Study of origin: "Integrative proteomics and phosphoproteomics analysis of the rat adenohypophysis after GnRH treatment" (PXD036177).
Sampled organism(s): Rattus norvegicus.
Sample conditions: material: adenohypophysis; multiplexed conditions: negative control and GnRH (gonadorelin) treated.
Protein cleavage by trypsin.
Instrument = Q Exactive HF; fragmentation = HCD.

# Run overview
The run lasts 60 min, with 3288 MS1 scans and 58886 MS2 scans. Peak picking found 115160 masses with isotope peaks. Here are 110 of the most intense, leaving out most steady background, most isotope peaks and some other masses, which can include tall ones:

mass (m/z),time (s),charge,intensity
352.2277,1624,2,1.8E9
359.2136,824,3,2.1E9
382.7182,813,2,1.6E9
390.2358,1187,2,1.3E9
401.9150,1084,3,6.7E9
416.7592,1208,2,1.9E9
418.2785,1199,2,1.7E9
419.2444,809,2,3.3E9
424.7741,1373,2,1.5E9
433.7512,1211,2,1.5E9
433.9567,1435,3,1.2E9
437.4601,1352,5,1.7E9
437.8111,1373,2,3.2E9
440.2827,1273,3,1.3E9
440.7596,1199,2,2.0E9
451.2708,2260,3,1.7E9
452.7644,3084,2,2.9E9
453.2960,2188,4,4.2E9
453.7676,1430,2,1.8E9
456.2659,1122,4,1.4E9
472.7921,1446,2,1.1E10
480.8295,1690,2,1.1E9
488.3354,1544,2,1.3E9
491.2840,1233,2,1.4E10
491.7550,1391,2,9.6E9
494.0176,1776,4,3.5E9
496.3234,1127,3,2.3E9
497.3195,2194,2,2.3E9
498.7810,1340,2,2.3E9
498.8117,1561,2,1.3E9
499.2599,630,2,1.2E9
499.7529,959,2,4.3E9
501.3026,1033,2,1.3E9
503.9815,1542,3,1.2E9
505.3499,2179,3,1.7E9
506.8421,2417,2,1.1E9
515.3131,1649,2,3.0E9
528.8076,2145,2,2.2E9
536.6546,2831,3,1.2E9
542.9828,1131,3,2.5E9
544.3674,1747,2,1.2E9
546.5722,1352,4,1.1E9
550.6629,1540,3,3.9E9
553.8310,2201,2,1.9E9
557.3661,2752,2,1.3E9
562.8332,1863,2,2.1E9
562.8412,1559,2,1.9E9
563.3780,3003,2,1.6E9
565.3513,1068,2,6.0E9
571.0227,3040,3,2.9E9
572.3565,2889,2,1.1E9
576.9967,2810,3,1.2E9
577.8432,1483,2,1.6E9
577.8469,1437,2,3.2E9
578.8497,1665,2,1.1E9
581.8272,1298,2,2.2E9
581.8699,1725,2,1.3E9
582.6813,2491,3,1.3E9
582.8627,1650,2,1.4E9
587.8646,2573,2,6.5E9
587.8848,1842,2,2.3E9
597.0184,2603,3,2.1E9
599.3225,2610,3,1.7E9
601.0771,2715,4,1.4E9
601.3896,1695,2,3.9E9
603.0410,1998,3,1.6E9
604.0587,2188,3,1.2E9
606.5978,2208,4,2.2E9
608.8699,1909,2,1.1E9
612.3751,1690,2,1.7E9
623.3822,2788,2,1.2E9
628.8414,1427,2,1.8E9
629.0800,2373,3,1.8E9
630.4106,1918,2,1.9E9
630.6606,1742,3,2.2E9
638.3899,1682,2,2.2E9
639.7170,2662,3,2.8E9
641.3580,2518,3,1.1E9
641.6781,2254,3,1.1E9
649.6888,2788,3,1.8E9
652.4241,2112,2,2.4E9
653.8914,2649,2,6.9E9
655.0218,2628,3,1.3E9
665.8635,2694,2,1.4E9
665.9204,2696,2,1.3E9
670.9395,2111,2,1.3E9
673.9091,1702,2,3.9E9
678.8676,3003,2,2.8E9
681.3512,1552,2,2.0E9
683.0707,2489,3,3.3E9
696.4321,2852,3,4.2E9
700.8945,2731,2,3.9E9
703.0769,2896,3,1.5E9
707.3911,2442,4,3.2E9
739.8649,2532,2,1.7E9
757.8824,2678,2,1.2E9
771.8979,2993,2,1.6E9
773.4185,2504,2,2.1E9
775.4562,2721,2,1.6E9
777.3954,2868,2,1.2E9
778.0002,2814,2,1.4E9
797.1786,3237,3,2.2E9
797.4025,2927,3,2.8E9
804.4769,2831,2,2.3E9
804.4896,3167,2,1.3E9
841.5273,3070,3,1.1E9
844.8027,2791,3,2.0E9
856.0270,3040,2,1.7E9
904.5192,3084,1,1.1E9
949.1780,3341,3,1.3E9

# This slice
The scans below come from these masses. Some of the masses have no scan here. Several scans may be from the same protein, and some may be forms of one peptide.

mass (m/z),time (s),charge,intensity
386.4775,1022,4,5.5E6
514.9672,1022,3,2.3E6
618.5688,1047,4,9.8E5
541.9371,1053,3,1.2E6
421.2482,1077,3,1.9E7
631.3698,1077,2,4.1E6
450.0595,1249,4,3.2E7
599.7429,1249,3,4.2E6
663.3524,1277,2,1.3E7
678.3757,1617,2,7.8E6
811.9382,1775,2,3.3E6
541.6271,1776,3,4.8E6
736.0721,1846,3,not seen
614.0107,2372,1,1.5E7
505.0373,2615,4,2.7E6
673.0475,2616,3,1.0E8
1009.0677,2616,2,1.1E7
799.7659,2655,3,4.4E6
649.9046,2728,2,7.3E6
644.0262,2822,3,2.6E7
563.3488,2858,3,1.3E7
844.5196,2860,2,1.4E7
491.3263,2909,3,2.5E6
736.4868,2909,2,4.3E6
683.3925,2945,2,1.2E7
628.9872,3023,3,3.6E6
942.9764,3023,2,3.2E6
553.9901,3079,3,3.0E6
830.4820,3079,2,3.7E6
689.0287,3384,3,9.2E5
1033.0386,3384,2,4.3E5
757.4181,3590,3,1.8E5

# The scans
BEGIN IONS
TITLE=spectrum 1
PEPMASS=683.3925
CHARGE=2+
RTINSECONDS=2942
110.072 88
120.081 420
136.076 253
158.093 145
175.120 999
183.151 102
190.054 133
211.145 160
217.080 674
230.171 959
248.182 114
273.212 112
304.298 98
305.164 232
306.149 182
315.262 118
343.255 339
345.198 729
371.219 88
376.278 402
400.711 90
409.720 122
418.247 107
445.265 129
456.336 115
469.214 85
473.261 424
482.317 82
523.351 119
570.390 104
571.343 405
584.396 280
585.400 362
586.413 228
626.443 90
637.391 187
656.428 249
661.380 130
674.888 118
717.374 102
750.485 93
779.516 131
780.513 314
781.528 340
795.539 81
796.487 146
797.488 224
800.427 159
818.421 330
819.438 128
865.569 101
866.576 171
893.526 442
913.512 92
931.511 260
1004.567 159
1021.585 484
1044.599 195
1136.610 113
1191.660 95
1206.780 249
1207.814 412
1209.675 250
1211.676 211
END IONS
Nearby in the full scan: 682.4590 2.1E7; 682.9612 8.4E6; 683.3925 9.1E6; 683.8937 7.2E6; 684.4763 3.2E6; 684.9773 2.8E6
Possible sequences:
  [+229.1629]-DQPFTILFR: 99%
Peak annotations: 175.120 [y1]; 230.171 [cleaved tag]; 345.198 [b1]; 1021.585 [y8]; 893.526 [y7]; 473.261 [b2]; 120.081 [imm F]; 818.421 [b5]; 931.511 [b6]; 305.164 [y2-17]; 1044.599 [b7]; 800.427 [b5-18]; 1004.567 [y8-17]; 796.487 [y6]; 158.093 [y1-17]; 445.265 [a2]; 674.888 [prec-17^2]; 418.247 [y3-17]; 717.374 [b4]; 1191.660 [b8]; 913.512 [b6-18]

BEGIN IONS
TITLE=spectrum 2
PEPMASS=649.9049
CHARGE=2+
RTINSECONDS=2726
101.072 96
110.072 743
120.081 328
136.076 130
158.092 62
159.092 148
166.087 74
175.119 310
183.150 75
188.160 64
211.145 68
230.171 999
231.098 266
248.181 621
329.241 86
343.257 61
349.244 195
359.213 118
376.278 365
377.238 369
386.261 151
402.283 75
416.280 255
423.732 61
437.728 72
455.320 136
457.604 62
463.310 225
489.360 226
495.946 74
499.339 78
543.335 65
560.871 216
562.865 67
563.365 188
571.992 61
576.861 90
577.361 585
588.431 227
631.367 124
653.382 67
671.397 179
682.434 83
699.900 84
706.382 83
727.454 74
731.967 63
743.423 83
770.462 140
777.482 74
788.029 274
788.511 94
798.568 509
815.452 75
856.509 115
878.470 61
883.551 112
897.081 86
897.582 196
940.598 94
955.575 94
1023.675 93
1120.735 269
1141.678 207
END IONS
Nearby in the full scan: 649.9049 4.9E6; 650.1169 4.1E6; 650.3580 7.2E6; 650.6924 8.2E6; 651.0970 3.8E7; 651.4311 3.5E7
Possible sequences:
  [+229.1629]-ELAQVLLQR: 90%
Peak annotations: 230.171 [cleaved tag]; 175.119 [y1]; 671.397 [b4]; 770.462 [b5]; 359.213 [b1]; 883.551 [b6]; 101.072 [imm Q]; 940.598 [y8]; 653.382 [b4-18]; 543.335 [b3]; 158.092 [y1-17]

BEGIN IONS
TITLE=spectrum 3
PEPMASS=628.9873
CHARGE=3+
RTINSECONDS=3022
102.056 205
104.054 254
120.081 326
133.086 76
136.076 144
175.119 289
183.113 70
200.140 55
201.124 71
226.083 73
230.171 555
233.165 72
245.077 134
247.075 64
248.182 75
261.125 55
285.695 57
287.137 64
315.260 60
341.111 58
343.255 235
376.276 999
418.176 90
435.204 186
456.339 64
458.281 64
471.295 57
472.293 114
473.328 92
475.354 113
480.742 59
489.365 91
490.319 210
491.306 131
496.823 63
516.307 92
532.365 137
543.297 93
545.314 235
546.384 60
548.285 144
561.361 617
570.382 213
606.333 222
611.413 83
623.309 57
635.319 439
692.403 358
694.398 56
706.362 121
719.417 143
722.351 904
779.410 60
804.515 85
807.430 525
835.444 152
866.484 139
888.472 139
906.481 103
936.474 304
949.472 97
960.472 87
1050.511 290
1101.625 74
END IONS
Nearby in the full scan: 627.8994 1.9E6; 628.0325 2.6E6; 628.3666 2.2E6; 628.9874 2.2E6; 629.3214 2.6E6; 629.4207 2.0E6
Possible sequences:
  [+229.1629]-IFAMDENLSSIMER: 99%
Peak annotations: 722.351 [y6]; 561.361 [b3]; 230.171 [cleaved tag]; 807.430 [b5]; 635.319 [y5]; 692.403 [b4]; 120.081 [imm F]; 936.474 [b6]; 1050.511 [b7]; 175.119 [y1]; 104.054 [imm M]; 343.255 [b1]; 490.319 [b2]; 102.056 [imm E]; 435.204 [y3]; 835.444 [y7]; 548.285 [y4]; 245.077 [internal DE]; 949.472 [y8]; 418.176 [y3-17]; 201.124 [internal LS]; 183.113 [internal LS-18]; 247.075 [internal MD]; 287.137 [y2-17]; 315.260 [a1]; 623.309 [prec-17^3]

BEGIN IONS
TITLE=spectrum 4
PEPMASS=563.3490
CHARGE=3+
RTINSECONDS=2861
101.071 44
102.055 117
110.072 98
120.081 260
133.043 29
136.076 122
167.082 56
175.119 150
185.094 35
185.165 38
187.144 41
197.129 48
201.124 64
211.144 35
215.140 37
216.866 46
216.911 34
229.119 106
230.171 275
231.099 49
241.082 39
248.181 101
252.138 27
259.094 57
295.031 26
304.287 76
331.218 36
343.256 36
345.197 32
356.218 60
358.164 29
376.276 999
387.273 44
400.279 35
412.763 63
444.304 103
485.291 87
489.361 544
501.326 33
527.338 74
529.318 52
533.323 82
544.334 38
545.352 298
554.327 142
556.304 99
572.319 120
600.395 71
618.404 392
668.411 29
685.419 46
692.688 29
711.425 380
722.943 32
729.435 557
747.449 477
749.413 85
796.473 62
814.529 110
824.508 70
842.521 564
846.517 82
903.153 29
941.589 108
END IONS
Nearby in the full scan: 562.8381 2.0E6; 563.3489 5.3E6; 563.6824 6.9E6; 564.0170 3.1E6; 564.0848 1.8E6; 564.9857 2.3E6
Possible sequences:
  [+229.1629]-TITPSLVEELK[+229.1629]: 99%
Peak annotations: 376.276 [y1]; 842.521 [b6]; 729.435 [b5]; 489.361 [y2]; 747.449 [y4]; 618.404 [y3]; 711.425 [b5-18]; 545.352 [b3]; 230.171 [cleaved tag]; 102.055 [imm E]; 814.529 [a6]; 941.589 [b7]; 229.119 [internal VE]; 444.304 [b2]; 846.517 [y5]; 527.338 [b3-18]; 600.395 [y3-18]; 824.508 [b6-18]; 201.124 [internal SL]; 259.094 [internal EE]; 167.082 [internal PS-18]; 231.099 [internal EE-28]; 197.129 [internal IT-18]; 187.144 [internal IT-28]; 241.082 [internal EE-18]; 215.140 [internal IT]; 331.218 [b1]; 185.094 [internal PS]; 358.164 [internal VEE]

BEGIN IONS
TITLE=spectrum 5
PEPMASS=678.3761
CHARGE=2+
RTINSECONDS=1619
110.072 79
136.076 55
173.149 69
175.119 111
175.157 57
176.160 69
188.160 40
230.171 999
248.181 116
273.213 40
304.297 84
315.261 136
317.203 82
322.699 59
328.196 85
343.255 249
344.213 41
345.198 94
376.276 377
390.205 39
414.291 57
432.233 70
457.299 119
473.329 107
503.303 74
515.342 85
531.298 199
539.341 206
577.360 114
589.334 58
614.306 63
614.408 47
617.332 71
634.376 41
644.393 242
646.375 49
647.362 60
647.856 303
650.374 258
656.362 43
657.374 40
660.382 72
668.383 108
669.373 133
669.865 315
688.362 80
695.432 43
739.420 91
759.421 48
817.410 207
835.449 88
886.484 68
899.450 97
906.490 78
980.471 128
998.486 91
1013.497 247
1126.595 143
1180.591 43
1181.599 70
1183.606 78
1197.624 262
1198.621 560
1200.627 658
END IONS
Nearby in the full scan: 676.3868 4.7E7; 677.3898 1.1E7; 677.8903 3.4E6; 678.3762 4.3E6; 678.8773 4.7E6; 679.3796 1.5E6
Possible sequences:
  [+229.1629]-LNC[+57.0215]AEYK[+229.1629]: 99%
Peak annotations: 230.171 [cleaved tag]; 376.276 [y1]; 669.865 [prec-17^2]; 650.374 [y3-18]; 343.255 [b1]; 1013.497 [y6]; 817.410 [b5]; 539.341 [y2]; 315.261 [a1]; 669.373 [prec-18^2]; 980.471 [b6]; 457.299 [b2]; 668.383 [y3]; 899.450 [y5]; 739.420 [y4]; 688.362 [b4]; 617.332 [b3]; 589.334 [a3]; 136.076 [imm Y]

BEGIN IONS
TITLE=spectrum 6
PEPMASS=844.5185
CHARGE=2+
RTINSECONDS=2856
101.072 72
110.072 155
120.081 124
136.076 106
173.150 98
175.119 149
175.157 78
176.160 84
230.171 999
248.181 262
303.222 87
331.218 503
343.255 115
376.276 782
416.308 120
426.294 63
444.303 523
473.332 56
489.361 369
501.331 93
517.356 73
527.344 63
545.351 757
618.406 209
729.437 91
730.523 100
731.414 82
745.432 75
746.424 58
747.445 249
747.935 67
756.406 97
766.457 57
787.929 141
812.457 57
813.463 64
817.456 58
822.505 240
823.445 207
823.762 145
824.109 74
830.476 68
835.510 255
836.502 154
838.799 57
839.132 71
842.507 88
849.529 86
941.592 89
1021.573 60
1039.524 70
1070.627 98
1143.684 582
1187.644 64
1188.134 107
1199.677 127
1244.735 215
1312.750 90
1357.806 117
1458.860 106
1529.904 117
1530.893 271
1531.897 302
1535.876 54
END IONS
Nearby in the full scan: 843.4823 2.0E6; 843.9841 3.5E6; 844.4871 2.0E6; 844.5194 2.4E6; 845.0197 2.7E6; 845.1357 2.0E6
Same neutral mass as scan 4, at another charge and at about the same time. Shared peaks include that scan's b2, b3, b5, b7, y1, y2, y3 and y4.
Possible sequences:
  [+229.1629]-TITPSLVEELK[+229.1629]: 99%
Peak annotations: 230.171 [cleaved tag]; 376.276 [y1]; 545.351 [b3]; 1143.684 [y8]; 444.303 [b2]; 331.218 [b1]; 489.361 [y2]; 835.510 [prec-18^2]; 747.445 [y4]; 1244.735 [y9]; 618.406 [y3]; 1199.677 [b9]; 416.308 [a2]; 1357.806 [y10]; 1070.627 [b8]; 729.437 [b5]; 1312.750 [b10]; 941.592 [b7]; 303.222 [a1]; 517.356 [a3]; 426.294 [b2-18]; 527.344 [b3-18]

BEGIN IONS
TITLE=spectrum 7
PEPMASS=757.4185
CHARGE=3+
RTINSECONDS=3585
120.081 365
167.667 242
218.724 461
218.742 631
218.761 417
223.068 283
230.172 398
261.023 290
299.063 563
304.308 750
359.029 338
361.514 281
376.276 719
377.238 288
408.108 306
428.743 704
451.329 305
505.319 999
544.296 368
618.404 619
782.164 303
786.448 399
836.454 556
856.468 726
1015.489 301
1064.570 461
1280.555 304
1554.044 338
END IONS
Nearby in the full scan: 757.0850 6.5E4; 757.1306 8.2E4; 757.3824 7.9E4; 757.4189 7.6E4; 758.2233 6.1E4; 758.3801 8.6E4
Possible sequences: no reliable match

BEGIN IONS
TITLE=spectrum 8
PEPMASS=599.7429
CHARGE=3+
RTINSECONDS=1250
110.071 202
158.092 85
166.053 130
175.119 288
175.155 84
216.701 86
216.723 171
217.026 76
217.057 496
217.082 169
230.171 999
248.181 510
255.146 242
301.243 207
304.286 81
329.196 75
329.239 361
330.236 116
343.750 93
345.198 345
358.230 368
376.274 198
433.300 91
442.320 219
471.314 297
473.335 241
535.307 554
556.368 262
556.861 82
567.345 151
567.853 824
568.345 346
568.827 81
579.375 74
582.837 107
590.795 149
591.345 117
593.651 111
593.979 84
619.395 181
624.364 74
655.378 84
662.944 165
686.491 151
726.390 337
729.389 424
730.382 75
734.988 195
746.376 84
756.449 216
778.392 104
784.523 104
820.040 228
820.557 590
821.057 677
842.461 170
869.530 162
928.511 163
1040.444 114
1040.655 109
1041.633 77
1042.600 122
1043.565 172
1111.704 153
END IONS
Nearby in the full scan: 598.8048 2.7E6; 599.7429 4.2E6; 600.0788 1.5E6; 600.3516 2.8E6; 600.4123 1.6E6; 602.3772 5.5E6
Possible sequences:
  [+229.1629]-VK[+229.1629]PPSK[+229.1629]PK[+229.1629]: 90%
Peak annotations: 230.171 [cleaved tag]; 329.239 [b1]; 556.368 [y6^2]; 301.243 [a1]; 376.274 [y1]; 734.988 [y7^2]; 662.944 [b6^2]; 1111.704 [y6]; 686.491 [b2]; 343.750 [b2^2]
Probably co-isolated: [+229.1629]-VIHSVGK[+229.1629] [z=2] - 442.320 [b2]; 579.375 [b3]; 619.395 [y4]; 756.449 [y5]; 869.530 [y6]

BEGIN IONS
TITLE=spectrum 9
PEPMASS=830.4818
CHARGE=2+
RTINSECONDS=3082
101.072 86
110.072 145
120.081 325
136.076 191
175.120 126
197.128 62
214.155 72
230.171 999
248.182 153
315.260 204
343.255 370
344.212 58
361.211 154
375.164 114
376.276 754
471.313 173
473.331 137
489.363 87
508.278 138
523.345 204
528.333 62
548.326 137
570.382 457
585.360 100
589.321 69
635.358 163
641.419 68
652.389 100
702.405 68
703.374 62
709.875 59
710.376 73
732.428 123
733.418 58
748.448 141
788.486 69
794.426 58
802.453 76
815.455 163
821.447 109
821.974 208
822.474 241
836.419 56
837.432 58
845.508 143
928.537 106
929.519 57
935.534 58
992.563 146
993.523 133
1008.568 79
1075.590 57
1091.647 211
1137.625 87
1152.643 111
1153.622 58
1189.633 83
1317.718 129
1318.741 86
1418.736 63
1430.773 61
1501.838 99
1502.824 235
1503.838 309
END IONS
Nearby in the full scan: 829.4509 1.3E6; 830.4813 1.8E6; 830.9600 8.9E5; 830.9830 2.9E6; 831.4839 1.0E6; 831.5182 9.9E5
Possible sequences:
  [+229.1629]-IQNFLYEFK[+229.1629]: 99%
Peak annotations: 230.171 [cleaved tag]; 376.276 [y1]; 343.255 [b1]; 120.081 [imm F]; 822.474 [prec-17^2 isotope]; 821.974 [prec-17^2]; 315.260 [a1]; 523.345 [y2]; 136.076 [imm Y]; 471.313 [b2]; 635.358 [y3-17]; 815.455 [y4]; 845.508 [b5]; 1317.718 [y8]; 732.428 [b4]; 928.537 [y5]; 652.389 [y3]; 585.360 [b3]; 1137.625 [b7]; 101.072 [imm Q]; 1189.633 [y7]; 1008.568 [b6]; 1075.590 [y6]

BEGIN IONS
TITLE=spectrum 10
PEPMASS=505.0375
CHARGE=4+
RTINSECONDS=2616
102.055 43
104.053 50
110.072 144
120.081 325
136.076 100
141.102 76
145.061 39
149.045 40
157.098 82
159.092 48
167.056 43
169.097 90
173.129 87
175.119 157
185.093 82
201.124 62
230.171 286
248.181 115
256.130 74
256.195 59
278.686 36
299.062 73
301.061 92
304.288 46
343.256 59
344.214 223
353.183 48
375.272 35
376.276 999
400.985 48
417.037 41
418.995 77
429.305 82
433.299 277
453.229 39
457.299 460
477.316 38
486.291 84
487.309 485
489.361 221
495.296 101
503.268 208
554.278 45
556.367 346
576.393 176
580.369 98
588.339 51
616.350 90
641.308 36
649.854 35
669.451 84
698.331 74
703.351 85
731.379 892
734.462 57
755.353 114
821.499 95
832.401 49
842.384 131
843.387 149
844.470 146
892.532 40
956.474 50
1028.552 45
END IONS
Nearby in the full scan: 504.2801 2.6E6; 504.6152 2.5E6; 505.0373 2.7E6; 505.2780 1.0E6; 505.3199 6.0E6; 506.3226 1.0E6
Possible sequences:
  [+229.1629]-TGDLDLPSPASGTSLK[+229.1629]: 99%
Peak annotations: 376.276 [y1]; 731.379 [b5]; 230.171 [cleaved tag]; 489.361 [y2]; 503.268 [b3]; 576.393 [y3]; 844.470 [b6]; 495.296 [y8^2]; 821.499 [y6]; 616.350 [b4]; 486.291 [y8-18^2]; 256.130 [internal SPA]; 734.462 [y5]; 353.183 [internal PSPA]; 1028.552 [b8]; 892.532 [y7]

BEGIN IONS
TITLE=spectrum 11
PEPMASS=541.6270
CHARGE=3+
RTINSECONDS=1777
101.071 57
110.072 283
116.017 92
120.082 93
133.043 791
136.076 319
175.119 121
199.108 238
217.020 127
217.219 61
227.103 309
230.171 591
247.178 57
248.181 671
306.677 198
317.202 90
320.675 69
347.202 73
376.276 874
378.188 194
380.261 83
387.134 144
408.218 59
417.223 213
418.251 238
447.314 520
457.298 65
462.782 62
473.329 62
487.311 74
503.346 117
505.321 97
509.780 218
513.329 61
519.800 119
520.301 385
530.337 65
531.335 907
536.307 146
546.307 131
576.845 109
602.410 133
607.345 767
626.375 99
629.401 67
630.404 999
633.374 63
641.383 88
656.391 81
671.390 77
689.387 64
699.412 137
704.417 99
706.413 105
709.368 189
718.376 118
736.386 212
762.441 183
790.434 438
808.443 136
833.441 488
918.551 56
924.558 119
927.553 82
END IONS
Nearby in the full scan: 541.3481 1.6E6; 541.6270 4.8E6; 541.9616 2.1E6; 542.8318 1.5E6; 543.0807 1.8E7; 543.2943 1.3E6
Possible sequences:
  [+229.1629]-STLVC[+57.0215]PEC[+57.0215]AK[+229.1629]: 99%
Peak annotations: 630.404 [b4]; 531.335 [b3]; 376.276 [y1]; 133.043 [imm C(cam)]; 607.345 [y3]; 230.171 [cleaved tag]; 447.314 [y2]; 833.441 [y5]; 790.434 [b5]; 227.103 [internal PE]; 418.251 [b2]; 199.108 [internal PE-28]; 417.223 [y5^2]; 736.386 [y4]; 762.441 [a5]; 387.134 [internal C[+57.0215]PE]; 602.410 [a4]; 718.376 [y4-18]; 317.202 [b1]; 513.329 [b3-18]; 408.218 [y5-18^2]

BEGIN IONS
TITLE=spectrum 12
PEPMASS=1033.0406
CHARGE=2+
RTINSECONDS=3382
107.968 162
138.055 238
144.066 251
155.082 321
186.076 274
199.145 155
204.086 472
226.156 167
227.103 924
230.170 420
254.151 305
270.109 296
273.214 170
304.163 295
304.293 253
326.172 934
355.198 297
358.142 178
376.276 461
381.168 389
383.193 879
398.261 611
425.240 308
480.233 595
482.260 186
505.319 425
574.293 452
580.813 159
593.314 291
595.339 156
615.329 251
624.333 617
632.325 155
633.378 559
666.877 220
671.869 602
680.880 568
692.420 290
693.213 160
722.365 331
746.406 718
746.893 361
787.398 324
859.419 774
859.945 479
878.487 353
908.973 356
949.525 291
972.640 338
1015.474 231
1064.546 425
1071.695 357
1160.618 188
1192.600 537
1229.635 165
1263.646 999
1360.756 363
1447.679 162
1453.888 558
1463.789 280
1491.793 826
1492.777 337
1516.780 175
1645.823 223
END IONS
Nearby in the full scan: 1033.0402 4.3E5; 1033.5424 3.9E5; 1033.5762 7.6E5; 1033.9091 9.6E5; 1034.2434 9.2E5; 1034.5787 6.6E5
Possible sequences:
  [+229.1629]-RGNDDLLFSIMPEVVM: 90%
Peak annotations: 326.172 [internal PEV]; 1491.793 [b11]; 746.406 [b11^2]; 624.333 [b9^2]; 671.869 [b10-18^2]; 680.880 [b10^2]; 574.293 [y5]; 230.170 [cleaved tag]; 1360.756 [b10]; 908.973 [b14^2]; 787.398 [b5]; 425.240 [internal PEVV]; 949.525 [b15-18^2]; 1463.789 [a11]; 615.329 [b9-18^2]; 1160.618 [b8]; 358.142 [internal MPE]; 1229.635 [b9-18]; 580.813 [b8^2]
Probably co-isolated: [+229.1629]-ITFTGEADQAPGVEPGDIVLLLQEK[+229.1629] [z=3] - 376.276 [y1]; 505.319 [y2]; 633.378 [y3]; 692.420 [b4]; 878.487 [b6]; 972.640 [y6]; 1064.546 [b8]; 1263.646 [b10]; 1453.888 [y11]

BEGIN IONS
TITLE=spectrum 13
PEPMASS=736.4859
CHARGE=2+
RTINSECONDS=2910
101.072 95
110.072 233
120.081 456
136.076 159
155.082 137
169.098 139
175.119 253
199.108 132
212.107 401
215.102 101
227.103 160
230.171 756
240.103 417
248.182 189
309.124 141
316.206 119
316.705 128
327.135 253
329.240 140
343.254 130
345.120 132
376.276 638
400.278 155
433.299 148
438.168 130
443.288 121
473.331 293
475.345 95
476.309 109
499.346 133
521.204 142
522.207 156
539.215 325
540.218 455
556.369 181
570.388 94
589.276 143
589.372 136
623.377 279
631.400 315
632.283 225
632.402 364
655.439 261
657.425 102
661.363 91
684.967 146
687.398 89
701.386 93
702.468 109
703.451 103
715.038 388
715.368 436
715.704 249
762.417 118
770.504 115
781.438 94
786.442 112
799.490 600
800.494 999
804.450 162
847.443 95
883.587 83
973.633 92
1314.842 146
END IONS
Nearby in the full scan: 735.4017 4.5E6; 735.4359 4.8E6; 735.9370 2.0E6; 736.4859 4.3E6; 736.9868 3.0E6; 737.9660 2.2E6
Possible sequences:
  [+229.1629]-GLVASLINVK[+229.1629]: 90%
Peak annotations: 230.171 [cleaved tag]; 376.276 [y1]; 400.278 [b2]; 499.346 [b3]; 443.288 [y6-17^2]; 770.504 [b6]; 702.468 [y4]; 657.425 [b5]; 475.345 [y2]; 570.388 [b4]; 973.633 [y7]; 883.587 [b7]

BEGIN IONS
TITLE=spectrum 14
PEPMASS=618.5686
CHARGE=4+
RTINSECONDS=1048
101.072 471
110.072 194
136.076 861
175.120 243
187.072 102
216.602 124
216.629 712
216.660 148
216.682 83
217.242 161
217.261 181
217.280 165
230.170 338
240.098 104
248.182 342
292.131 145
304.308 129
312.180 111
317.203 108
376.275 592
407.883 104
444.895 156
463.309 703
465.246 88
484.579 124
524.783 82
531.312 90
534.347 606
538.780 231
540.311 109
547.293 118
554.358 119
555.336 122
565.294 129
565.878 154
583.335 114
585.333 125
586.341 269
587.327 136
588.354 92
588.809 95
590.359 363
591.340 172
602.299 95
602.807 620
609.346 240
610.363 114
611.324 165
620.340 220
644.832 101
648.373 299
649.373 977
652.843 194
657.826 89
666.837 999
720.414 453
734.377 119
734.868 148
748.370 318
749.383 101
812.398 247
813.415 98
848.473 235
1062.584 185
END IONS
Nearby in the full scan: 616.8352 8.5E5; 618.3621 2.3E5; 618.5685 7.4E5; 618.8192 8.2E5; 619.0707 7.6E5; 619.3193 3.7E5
Possible sequences:
  [+229.1629]-SPPHHSGFQQYQQADASK[+229.1629]: 99%
Peak annotations: 666.837 [b10^2]; 649.373 [y4]; 136.076 [imm Y]; 463.309 [y2]; 602.807 [b9^2]; 534.347 [y3]; 376.275 [y1]; 101.072 [imm Q]; 720.414 [y5]; 230.170 [cleaved tag]; 748.370 [b11^2]; 648.373 [b4]; 812.398 [b12^2]; 848.473 [y6]; 538.780 [b8^2]; 110.072 [imm H]; 444.895 [b10^3]; 292.131 [internal QY]; 317.203 [b1]; 187.072 [internal AD]; 657.826 [b10-18^2]; 465.246 [b7^2]

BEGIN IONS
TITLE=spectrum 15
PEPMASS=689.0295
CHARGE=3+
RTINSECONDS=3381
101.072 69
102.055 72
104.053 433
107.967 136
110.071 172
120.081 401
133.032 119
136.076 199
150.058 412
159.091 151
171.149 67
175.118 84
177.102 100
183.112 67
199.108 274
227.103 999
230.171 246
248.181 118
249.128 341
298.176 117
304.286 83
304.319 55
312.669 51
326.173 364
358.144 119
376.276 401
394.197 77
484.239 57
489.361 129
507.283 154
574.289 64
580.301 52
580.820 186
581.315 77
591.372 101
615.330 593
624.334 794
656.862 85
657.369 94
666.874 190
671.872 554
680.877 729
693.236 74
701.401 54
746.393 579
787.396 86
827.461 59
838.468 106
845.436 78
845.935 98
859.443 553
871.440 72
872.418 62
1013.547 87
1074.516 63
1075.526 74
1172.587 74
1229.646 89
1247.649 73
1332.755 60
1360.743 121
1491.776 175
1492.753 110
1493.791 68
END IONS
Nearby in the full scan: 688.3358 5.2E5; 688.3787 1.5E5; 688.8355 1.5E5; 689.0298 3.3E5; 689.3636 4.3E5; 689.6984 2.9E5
The same neutral mass as scan 12, at another charge and at about the same time. Shared peaks include scan 12's b5, b8^2, b9^2, b10, b10^2, b11, b11^2 and y5.
Possible sequences:
  [+229.1629]-RGNDDLLFSIMPEVVM: 99%
Peak annotations: 227.103 [internal PE]; 624.334 [b9^2]; 680.877 [b10^2]; 615.330 [b9-18^2]; 746.393 [b11^2]; 671.872 [b10-18^2]; 859.443 [b13^2]; 104.053 [imm M]; 150.058 [y1]; 120.081 [imm F]; 326.173 [internal PEV]; 249.128 [y2]; 199.108 [internal PE-28]; 230.171 [cleaved tag]; 580.820 [b8^2]; 1491.776 [b11]; 507.283 [b7^2]; 1360.743 [b10]; 358.144 [internal MPE]; 1229.646 [b9-18]; 1013.547 [b7]; 787.396 [b5]; 394.197 [b5^2]; 1247.649 [b9]; 102.055 [imm E]; 574.289 [y5]; 1332.755 [a10]

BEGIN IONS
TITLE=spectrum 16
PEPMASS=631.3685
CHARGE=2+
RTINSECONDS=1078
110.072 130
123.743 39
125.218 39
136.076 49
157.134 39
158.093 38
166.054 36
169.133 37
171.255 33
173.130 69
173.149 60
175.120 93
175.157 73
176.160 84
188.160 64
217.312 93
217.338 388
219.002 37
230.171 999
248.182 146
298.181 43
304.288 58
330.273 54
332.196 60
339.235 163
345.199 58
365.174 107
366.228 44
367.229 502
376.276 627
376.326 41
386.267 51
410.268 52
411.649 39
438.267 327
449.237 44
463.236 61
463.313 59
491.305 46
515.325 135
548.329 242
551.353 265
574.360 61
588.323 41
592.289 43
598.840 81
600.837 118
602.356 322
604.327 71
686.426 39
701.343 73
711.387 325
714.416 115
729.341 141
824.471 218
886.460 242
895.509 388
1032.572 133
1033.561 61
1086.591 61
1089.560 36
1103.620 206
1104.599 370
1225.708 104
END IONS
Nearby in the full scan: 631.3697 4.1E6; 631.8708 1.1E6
Possible sequences:
  [+229.1629]-HALYGDK[+229.1629]: 99%
Peak annotations: 230.171 [cleaved tag]; 376.276 [y1]; 367.229 [b1]; 895.509 [y6]; 438.267 [b2]; 711.387 [y4]; 551.353 [b3]; 886.460 [b6]; 548.329 [y3]; 824.471 [y5]; 339.235 [a1]; 110.072 [imm H]; 714.416 [b4]; 410.268 [a2]; 136.076 [imm Y]; 491.305 [y2]

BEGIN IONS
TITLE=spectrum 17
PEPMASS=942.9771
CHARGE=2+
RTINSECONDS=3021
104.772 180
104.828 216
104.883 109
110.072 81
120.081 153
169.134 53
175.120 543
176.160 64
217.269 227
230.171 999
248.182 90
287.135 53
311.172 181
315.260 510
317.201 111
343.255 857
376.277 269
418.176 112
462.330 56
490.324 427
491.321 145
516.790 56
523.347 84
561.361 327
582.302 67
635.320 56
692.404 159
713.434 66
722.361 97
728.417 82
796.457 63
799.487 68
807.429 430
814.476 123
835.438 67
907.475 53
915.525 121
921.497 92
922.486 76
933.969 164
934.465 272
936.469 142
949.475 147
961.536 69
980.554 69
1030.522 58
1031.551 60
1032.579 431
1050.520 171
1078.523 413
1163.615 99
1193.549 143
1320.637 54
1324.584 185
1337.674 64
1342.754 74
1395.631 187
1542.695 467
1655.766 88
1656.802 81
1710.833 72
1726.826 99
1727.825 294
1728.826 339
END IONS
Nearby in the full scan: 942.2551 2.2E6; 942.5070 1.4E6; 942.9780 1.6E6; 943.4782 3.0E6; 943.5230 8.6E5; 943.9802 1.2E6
Same neutral mass as scan 3, at another charge and at about the same time. Shared peaks include that scan's b4, b5, b6, b7, y1, y5, y7 and y8.
Possible sequences:
  [+229.1629]-IFAMDENLSSIMER: 99%
Peak annotations: 230.171 [cleaved tag]; 343.255 [b1]; 175.120 [y1]; 315.260 [a1]; 1542.695 [y13]; 807.429 [b5]; 490.324 [b2]; 1078.523 [y9]; 561.361 [b3]; 934.465 [prec-17^2]; 1395.631 [y12]; 1324.584 [y11]; 1050.520 [b7]; 933.969 [prec-18^2]; 692.404 [b4]; 120.081 [imm F]; 949.475 [y8]; 1193.549 [y10]; 936.469 [b6]; 418.176 [y3-17]; 1710.833 [b13]; 835.438 [y7]; 1337.674 [b10]; 635.320 [y5]; 462.330 [a2]; 1320.637 [b10-17]; 287.135 [y2-17]

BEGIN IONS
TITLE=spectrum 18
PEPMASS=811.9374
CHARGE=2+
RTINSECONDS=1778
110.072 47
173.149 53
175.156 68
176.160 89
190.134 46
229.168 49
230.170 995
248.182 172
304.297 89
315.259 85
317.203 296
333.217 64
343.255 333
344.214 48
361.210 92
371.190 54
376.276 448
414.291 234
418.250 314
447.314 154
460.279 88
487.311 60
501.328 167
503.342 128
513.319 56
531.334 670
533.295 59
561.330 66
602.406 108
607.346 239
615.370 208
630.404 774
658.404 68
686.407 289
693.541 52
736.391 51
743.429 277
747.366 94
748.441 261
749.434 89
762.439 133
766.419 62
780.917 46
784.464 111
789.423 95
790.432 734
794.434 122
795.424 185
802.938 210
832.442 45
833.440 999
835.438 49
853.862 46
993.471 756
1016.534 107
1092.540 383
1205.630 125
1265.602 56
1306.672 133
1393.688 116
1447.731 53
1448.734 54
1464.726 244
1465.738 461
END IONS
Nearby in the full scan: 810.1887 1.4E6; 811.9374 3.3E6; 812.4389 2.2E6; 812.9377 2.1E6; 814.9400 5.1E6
Same neutral mass as scan 11, in a different charge state and at about the same time. Recurring here: that scan's b3, b4, b5, y1, y2, y3, y4 and y5.
Possible sequences:
  [+229.1629]-STLVC[+57.0215]PEC[+57.0215]AK[+229.1629]: 99%
Peak annotations: 833.440 [y5]; 230.170 [cleaved tag]; 630.404 [b4]; 993.471 [y6]; 790.432 [b5]; 531.334 [b3]; 376.276 [y1]; 1092.540 [y7]; 418.250 [b2]; 317.203 [b1]; 607.346 [y3]; 802.938 [prec-18^2]; 447.314 [y2]; 1306.672 [y9]; 762.439 [a5]; 503.342 [a3]; 1205.630 [y8]; 602.406 [a4]; 1016.534 [b7]; 513.319 [b3-18]; 736.391 [y4]

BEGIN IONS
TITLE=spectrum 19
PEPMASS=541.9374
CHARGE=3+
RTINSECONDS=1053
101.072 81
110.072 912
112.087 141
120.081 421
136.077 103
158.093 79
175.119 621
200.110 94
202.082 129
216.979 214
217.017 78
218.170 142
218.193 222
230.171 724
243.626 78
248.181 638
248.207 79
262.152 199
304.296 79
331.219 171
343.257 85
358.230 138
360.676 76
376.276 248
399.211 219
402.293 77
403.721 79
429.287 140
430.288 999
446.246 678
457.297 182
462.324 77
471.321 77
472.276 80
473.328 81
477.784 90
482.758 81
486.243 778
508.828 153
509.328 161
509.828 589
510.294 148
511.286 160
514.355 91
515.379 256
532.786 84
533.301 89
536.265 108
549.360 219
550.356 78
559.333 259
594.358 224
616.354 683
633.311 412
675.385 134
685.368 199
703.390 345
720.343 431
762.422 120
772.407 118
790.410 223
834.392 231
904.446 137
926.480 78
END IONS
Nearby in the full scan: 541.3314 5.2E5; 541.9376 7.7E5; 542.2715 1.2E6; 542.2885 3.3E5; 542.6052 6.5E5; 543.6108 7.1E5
Possible sequences:
  [+229.1629]-TDLGSSNSFSHSR: 99%
Peak annotations: 110.072 [imm H]; 486.243 [y4]; 230.171 [cleaved tag]; 616.354 [b4]; 446.246 [b2]; 175.119 [y1]; 720.343 [y6]; 120.081 [imm F]; 633.311 [y5]; 703.390 [b5]; 559.333 [b3]; 834.392 [y7]; 790.410 [b6]; 399.211 [y3]; 685.368 [b5-18]; 262.152 [y2]; 331.219 [b1]; 112.087 [imm R-17]; 675.385 [a5]; 202.082 [internal SN]; 762.422 [a6]; 772.407 [b6-18]; 536.265 [prec-17^3]; 200.110 [y3^2]; 158.093 [y1-17]; 243.626 [y4^2]; 360.676 [y6^2]

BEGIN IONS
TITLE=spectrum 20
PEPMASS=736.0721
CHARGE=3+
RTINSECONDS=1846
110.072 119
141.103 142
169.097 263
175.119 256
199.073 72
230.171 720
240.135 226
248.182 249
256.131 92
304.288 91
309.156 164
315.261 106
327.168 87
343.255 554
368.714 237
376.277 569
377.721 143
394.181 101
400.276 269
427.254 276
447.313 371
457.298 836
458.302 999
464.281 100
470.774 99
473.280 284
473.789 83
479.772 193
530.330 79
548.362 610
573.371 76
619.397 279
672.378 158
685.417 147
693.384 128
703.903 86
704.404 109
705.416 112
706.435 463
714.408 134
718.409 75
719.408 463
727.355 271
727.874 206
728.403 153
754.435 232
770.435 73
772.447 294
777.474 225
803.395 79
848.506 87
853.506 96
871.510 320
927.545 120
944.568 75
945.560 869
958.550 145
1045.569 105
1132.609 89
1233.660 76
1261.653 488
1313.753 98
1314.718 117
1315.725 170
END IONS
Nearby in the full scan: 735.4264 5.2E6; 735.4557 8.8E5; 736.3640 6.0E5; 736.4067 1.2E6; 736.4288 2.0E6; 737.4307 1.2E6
Possible sequences:
  [+229.1629]-GIPSTSVSSSEPAASATAK[+229.1629]: 98%
Peak annotations: 945.560 [y8]; 230.171 [cleaved tag]; 548.362 [y3]; 376.277 [y1]; 1261.653 [b11]; 706.435 [y5]; 447.313 [y2]; 871.510 [b7]; 772.447 [b6]; 473.280 [y8^2]; 619.397 [y4]; 400.276 [b2]; 169.097 [internal PA]; 754.435 [b6-18]; 240.135 [internal PAA]; 777.474 [y6]; 685.417 [b5]; 958.550 [b8]; 141.103 [internal PA-28]; 927.545 [y8-18]; 1045.569 [b9]; 464.281 [y8-18^2]; 853.506 [b7-18]; 1132.609 [b10]; 848.506 [y7]; 327.168 [internal PAAS]; 1233.660 [a11]

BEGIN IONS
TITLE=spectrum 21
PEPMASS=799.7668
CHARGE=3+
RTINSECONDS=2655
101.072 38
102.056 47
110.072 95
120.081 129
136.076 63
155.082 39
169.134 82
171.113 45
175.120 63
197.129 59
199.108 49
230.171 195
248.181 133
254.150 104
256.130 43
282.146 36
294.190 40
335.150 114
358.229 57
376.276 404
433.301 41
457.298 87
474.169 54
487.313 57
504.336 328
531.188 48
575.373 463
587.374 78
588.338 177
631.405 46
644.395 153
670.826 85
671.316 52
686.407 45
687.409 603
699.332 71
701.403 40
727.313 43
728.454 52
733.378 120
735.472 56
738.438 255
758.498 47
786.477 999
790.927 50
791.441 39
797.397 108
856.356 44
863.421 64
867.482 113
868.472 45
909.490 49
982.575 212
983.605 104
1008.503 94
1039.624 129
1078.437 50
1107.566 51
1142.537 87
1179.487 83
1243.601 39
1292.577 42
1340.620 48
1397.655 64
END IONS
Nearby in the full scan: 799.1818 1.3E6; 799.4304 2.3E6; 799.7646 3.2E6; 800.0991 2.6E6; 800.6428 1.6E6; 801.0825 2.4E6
Possible sequences: unassigned

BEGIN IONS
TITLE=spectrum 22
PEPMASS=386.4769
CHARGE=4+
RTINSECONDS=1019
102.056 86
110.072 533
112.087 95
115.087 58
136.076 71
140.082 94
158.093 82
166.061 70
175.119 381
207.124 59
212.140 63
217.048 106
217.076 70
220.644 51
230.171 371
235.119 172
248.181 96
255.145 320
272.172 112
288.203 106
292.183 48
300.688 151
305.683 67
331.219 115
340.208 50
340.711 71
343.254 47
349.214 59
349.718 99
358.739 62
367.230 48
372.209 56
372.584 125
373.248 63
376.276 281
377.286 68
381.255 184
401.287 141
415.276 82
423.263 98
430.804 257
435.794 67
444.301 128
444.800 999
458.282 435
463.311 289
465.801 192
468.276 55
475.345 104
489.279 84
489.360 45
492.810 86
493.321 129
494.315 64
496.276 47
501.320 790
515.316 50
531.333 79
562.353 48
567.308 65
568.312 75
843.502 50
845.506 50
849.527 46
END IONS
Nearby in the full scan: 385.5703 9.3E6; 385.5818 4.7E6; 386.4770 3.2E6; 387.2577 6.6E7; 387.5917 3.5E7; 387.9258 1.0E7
Possible sequences:
  [+229.1629]-EK[+229.1629]EC[+57.0215]HLLR: 98%
Peak annotations: 110.072 [imm H]; 175.119 [y1]; 230.171 [cleaved tag]; 401.287 [y3]; 331.219 [a1]; 288.203 [y2]; 423.263 [b3^2]; 112.087 [imm R-17]; 102.056 [imm E]; 158.093 [y1-17]; 358.739 [b2^2]; 845.506 [b3]

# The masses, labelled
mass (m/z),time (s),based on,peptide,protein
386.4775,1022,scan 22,[+229.1629]-EK[+229.1629]EC[+57.0215]HLLR,Ttc3
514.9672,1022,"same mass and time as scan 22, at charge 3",[+229.1629]-EK[+229.1629]EC[+57.0215]HLLR,Ttc3
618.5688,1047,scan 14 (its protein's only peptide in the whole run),[+229.1629]-SPPHHSGFQQYQQADASK[+229.1629],Smg7 (rests on one peptide)
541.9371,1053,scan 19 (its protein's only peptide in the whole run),[+229.1629]-TDLGSSNSFSHSR,Zfyve9 (rests on one peptide)
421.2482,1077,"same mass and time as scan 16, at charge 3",[+229.1629]-HALYGDK[+229.1629],Regulation of nuclear pre-mRNA domain-containing protein 1A (A6J2K6)
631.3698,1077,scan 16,[+229.1629]-HALYGDK[+229.1629],Regulation of nuclear pre-mRNA domain-containing protein 1A (A6J2K6)
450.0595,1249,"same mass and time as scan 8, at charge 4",[+229.1629]-VK[+229.1629]PPSK[+229.1629]PK[+229.1629],Pcolce
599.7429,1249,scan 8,[+229.1629]-VK[+229.1629]PPSK[+229.1629]PK[+229.1629],Pcolce
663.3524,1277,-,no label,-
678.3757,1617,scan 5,[+229.1629]-LNC[+57.0215]AEYK[+229.1629],Cxhxorf38
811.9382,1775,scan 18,[+229.1629]-STLVC[+57.0215]PEC[+57.0215]AK[+229.1629],Usp15 (or a close relative)
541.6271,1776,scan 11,[+229.1629]-STLVC[+57.0215]PEC[+57.0215]AK[+229.1629],Usp15 (or a close relative)
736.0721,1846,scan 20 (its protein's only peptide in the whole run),[+229.1629]-GIPSTSVSSSEPAASATAK[+229.1629],Phactr4 (rests on one peptide)
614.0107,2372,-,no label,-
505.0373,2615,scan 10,[+229.1629]-TGDLDLPSPASGTSLK[+229.1629],Pcolce
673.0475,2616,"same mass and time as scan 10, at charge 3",[+229.1629]-TGDLDLPSPASGTSLK[+229.1629],Pcolce
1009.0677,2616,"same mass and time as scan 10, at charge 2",[+229.1629]-TGDLDLPSPASGTSLK[+229.1629],Pcolce
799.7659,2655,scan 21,no label,-
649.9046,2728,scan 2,[+229.1629]-ELAQVLLQR,Mmaa
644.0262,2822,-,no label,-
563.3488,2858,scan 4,[+229.1629]-TITPSLVEELK[+229.1629],Htra3
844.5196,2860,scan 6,[+229.1629]-TITPSLVEELK[+229.1629],Htra3
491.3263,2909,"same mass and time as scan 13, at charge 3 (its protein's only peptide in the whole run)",[+229.1629]-GLVASLINVK[+229.1629],Smc2 (rests on one peptide)
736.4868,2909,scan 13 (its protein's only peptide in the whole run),[+229.1629]-GLVASLINVK[+229.1629],Smc2 (rests on one peptide)
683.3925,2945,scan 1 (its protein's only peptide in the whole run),[+229.1629]-DQPFTILFR,Fbln5 (rests on one peptide)
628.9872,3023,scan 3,[+229.1629]-IFAMDENLSSIMER,Usp15
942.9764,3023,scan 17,[+229.1629]-IFAMDENLSSIMER,Usp15
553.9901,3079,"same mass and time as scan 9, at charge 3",[+229.1629]-IQNFLYEFK[+229.1629],Cxhxorf38
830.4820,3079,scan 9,[+229.1629]-IQNFLYEFK[+229.1629],Cxhxorf38
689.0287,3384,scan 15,[+229.1629]-RGNDDLLFSIMPEVVM,Htra3
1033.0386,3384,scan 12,[+229.1629]-RGNDDLLFSIMPEVVM,Htra3
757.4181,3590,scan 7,no label,-

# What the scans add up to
- Scans 3, 11, 17 and 18: 2 peptides of Ubiquitin carboxyl-terminal hydrolase 15 (Usp15, Q9R085). These scans cover residues 415-424 and 504-517 of its 952 residues. 1 of the peptides could also come from a close relative.
- Scans 4, 6, 12 and 15: 2 peptides of Serine protease HTRA3 (Htra3, D3ZA76). These scans cover residues 369-379 and 444-459 of its 459 residues.
- Scans 5 and 9: 2 peptides of RGD1565685 protein (Cxhxorf38, B1WBZ6). These scans cover residues 10-16 and 185-193 of its 320 residues.
- Scans 8 and 10: 2 peptides of Procollagen C-endopeptidase enhancer 1 (Pcolce, O08628). These scans cover residues 307-314 and 389-404 of its 468 residues.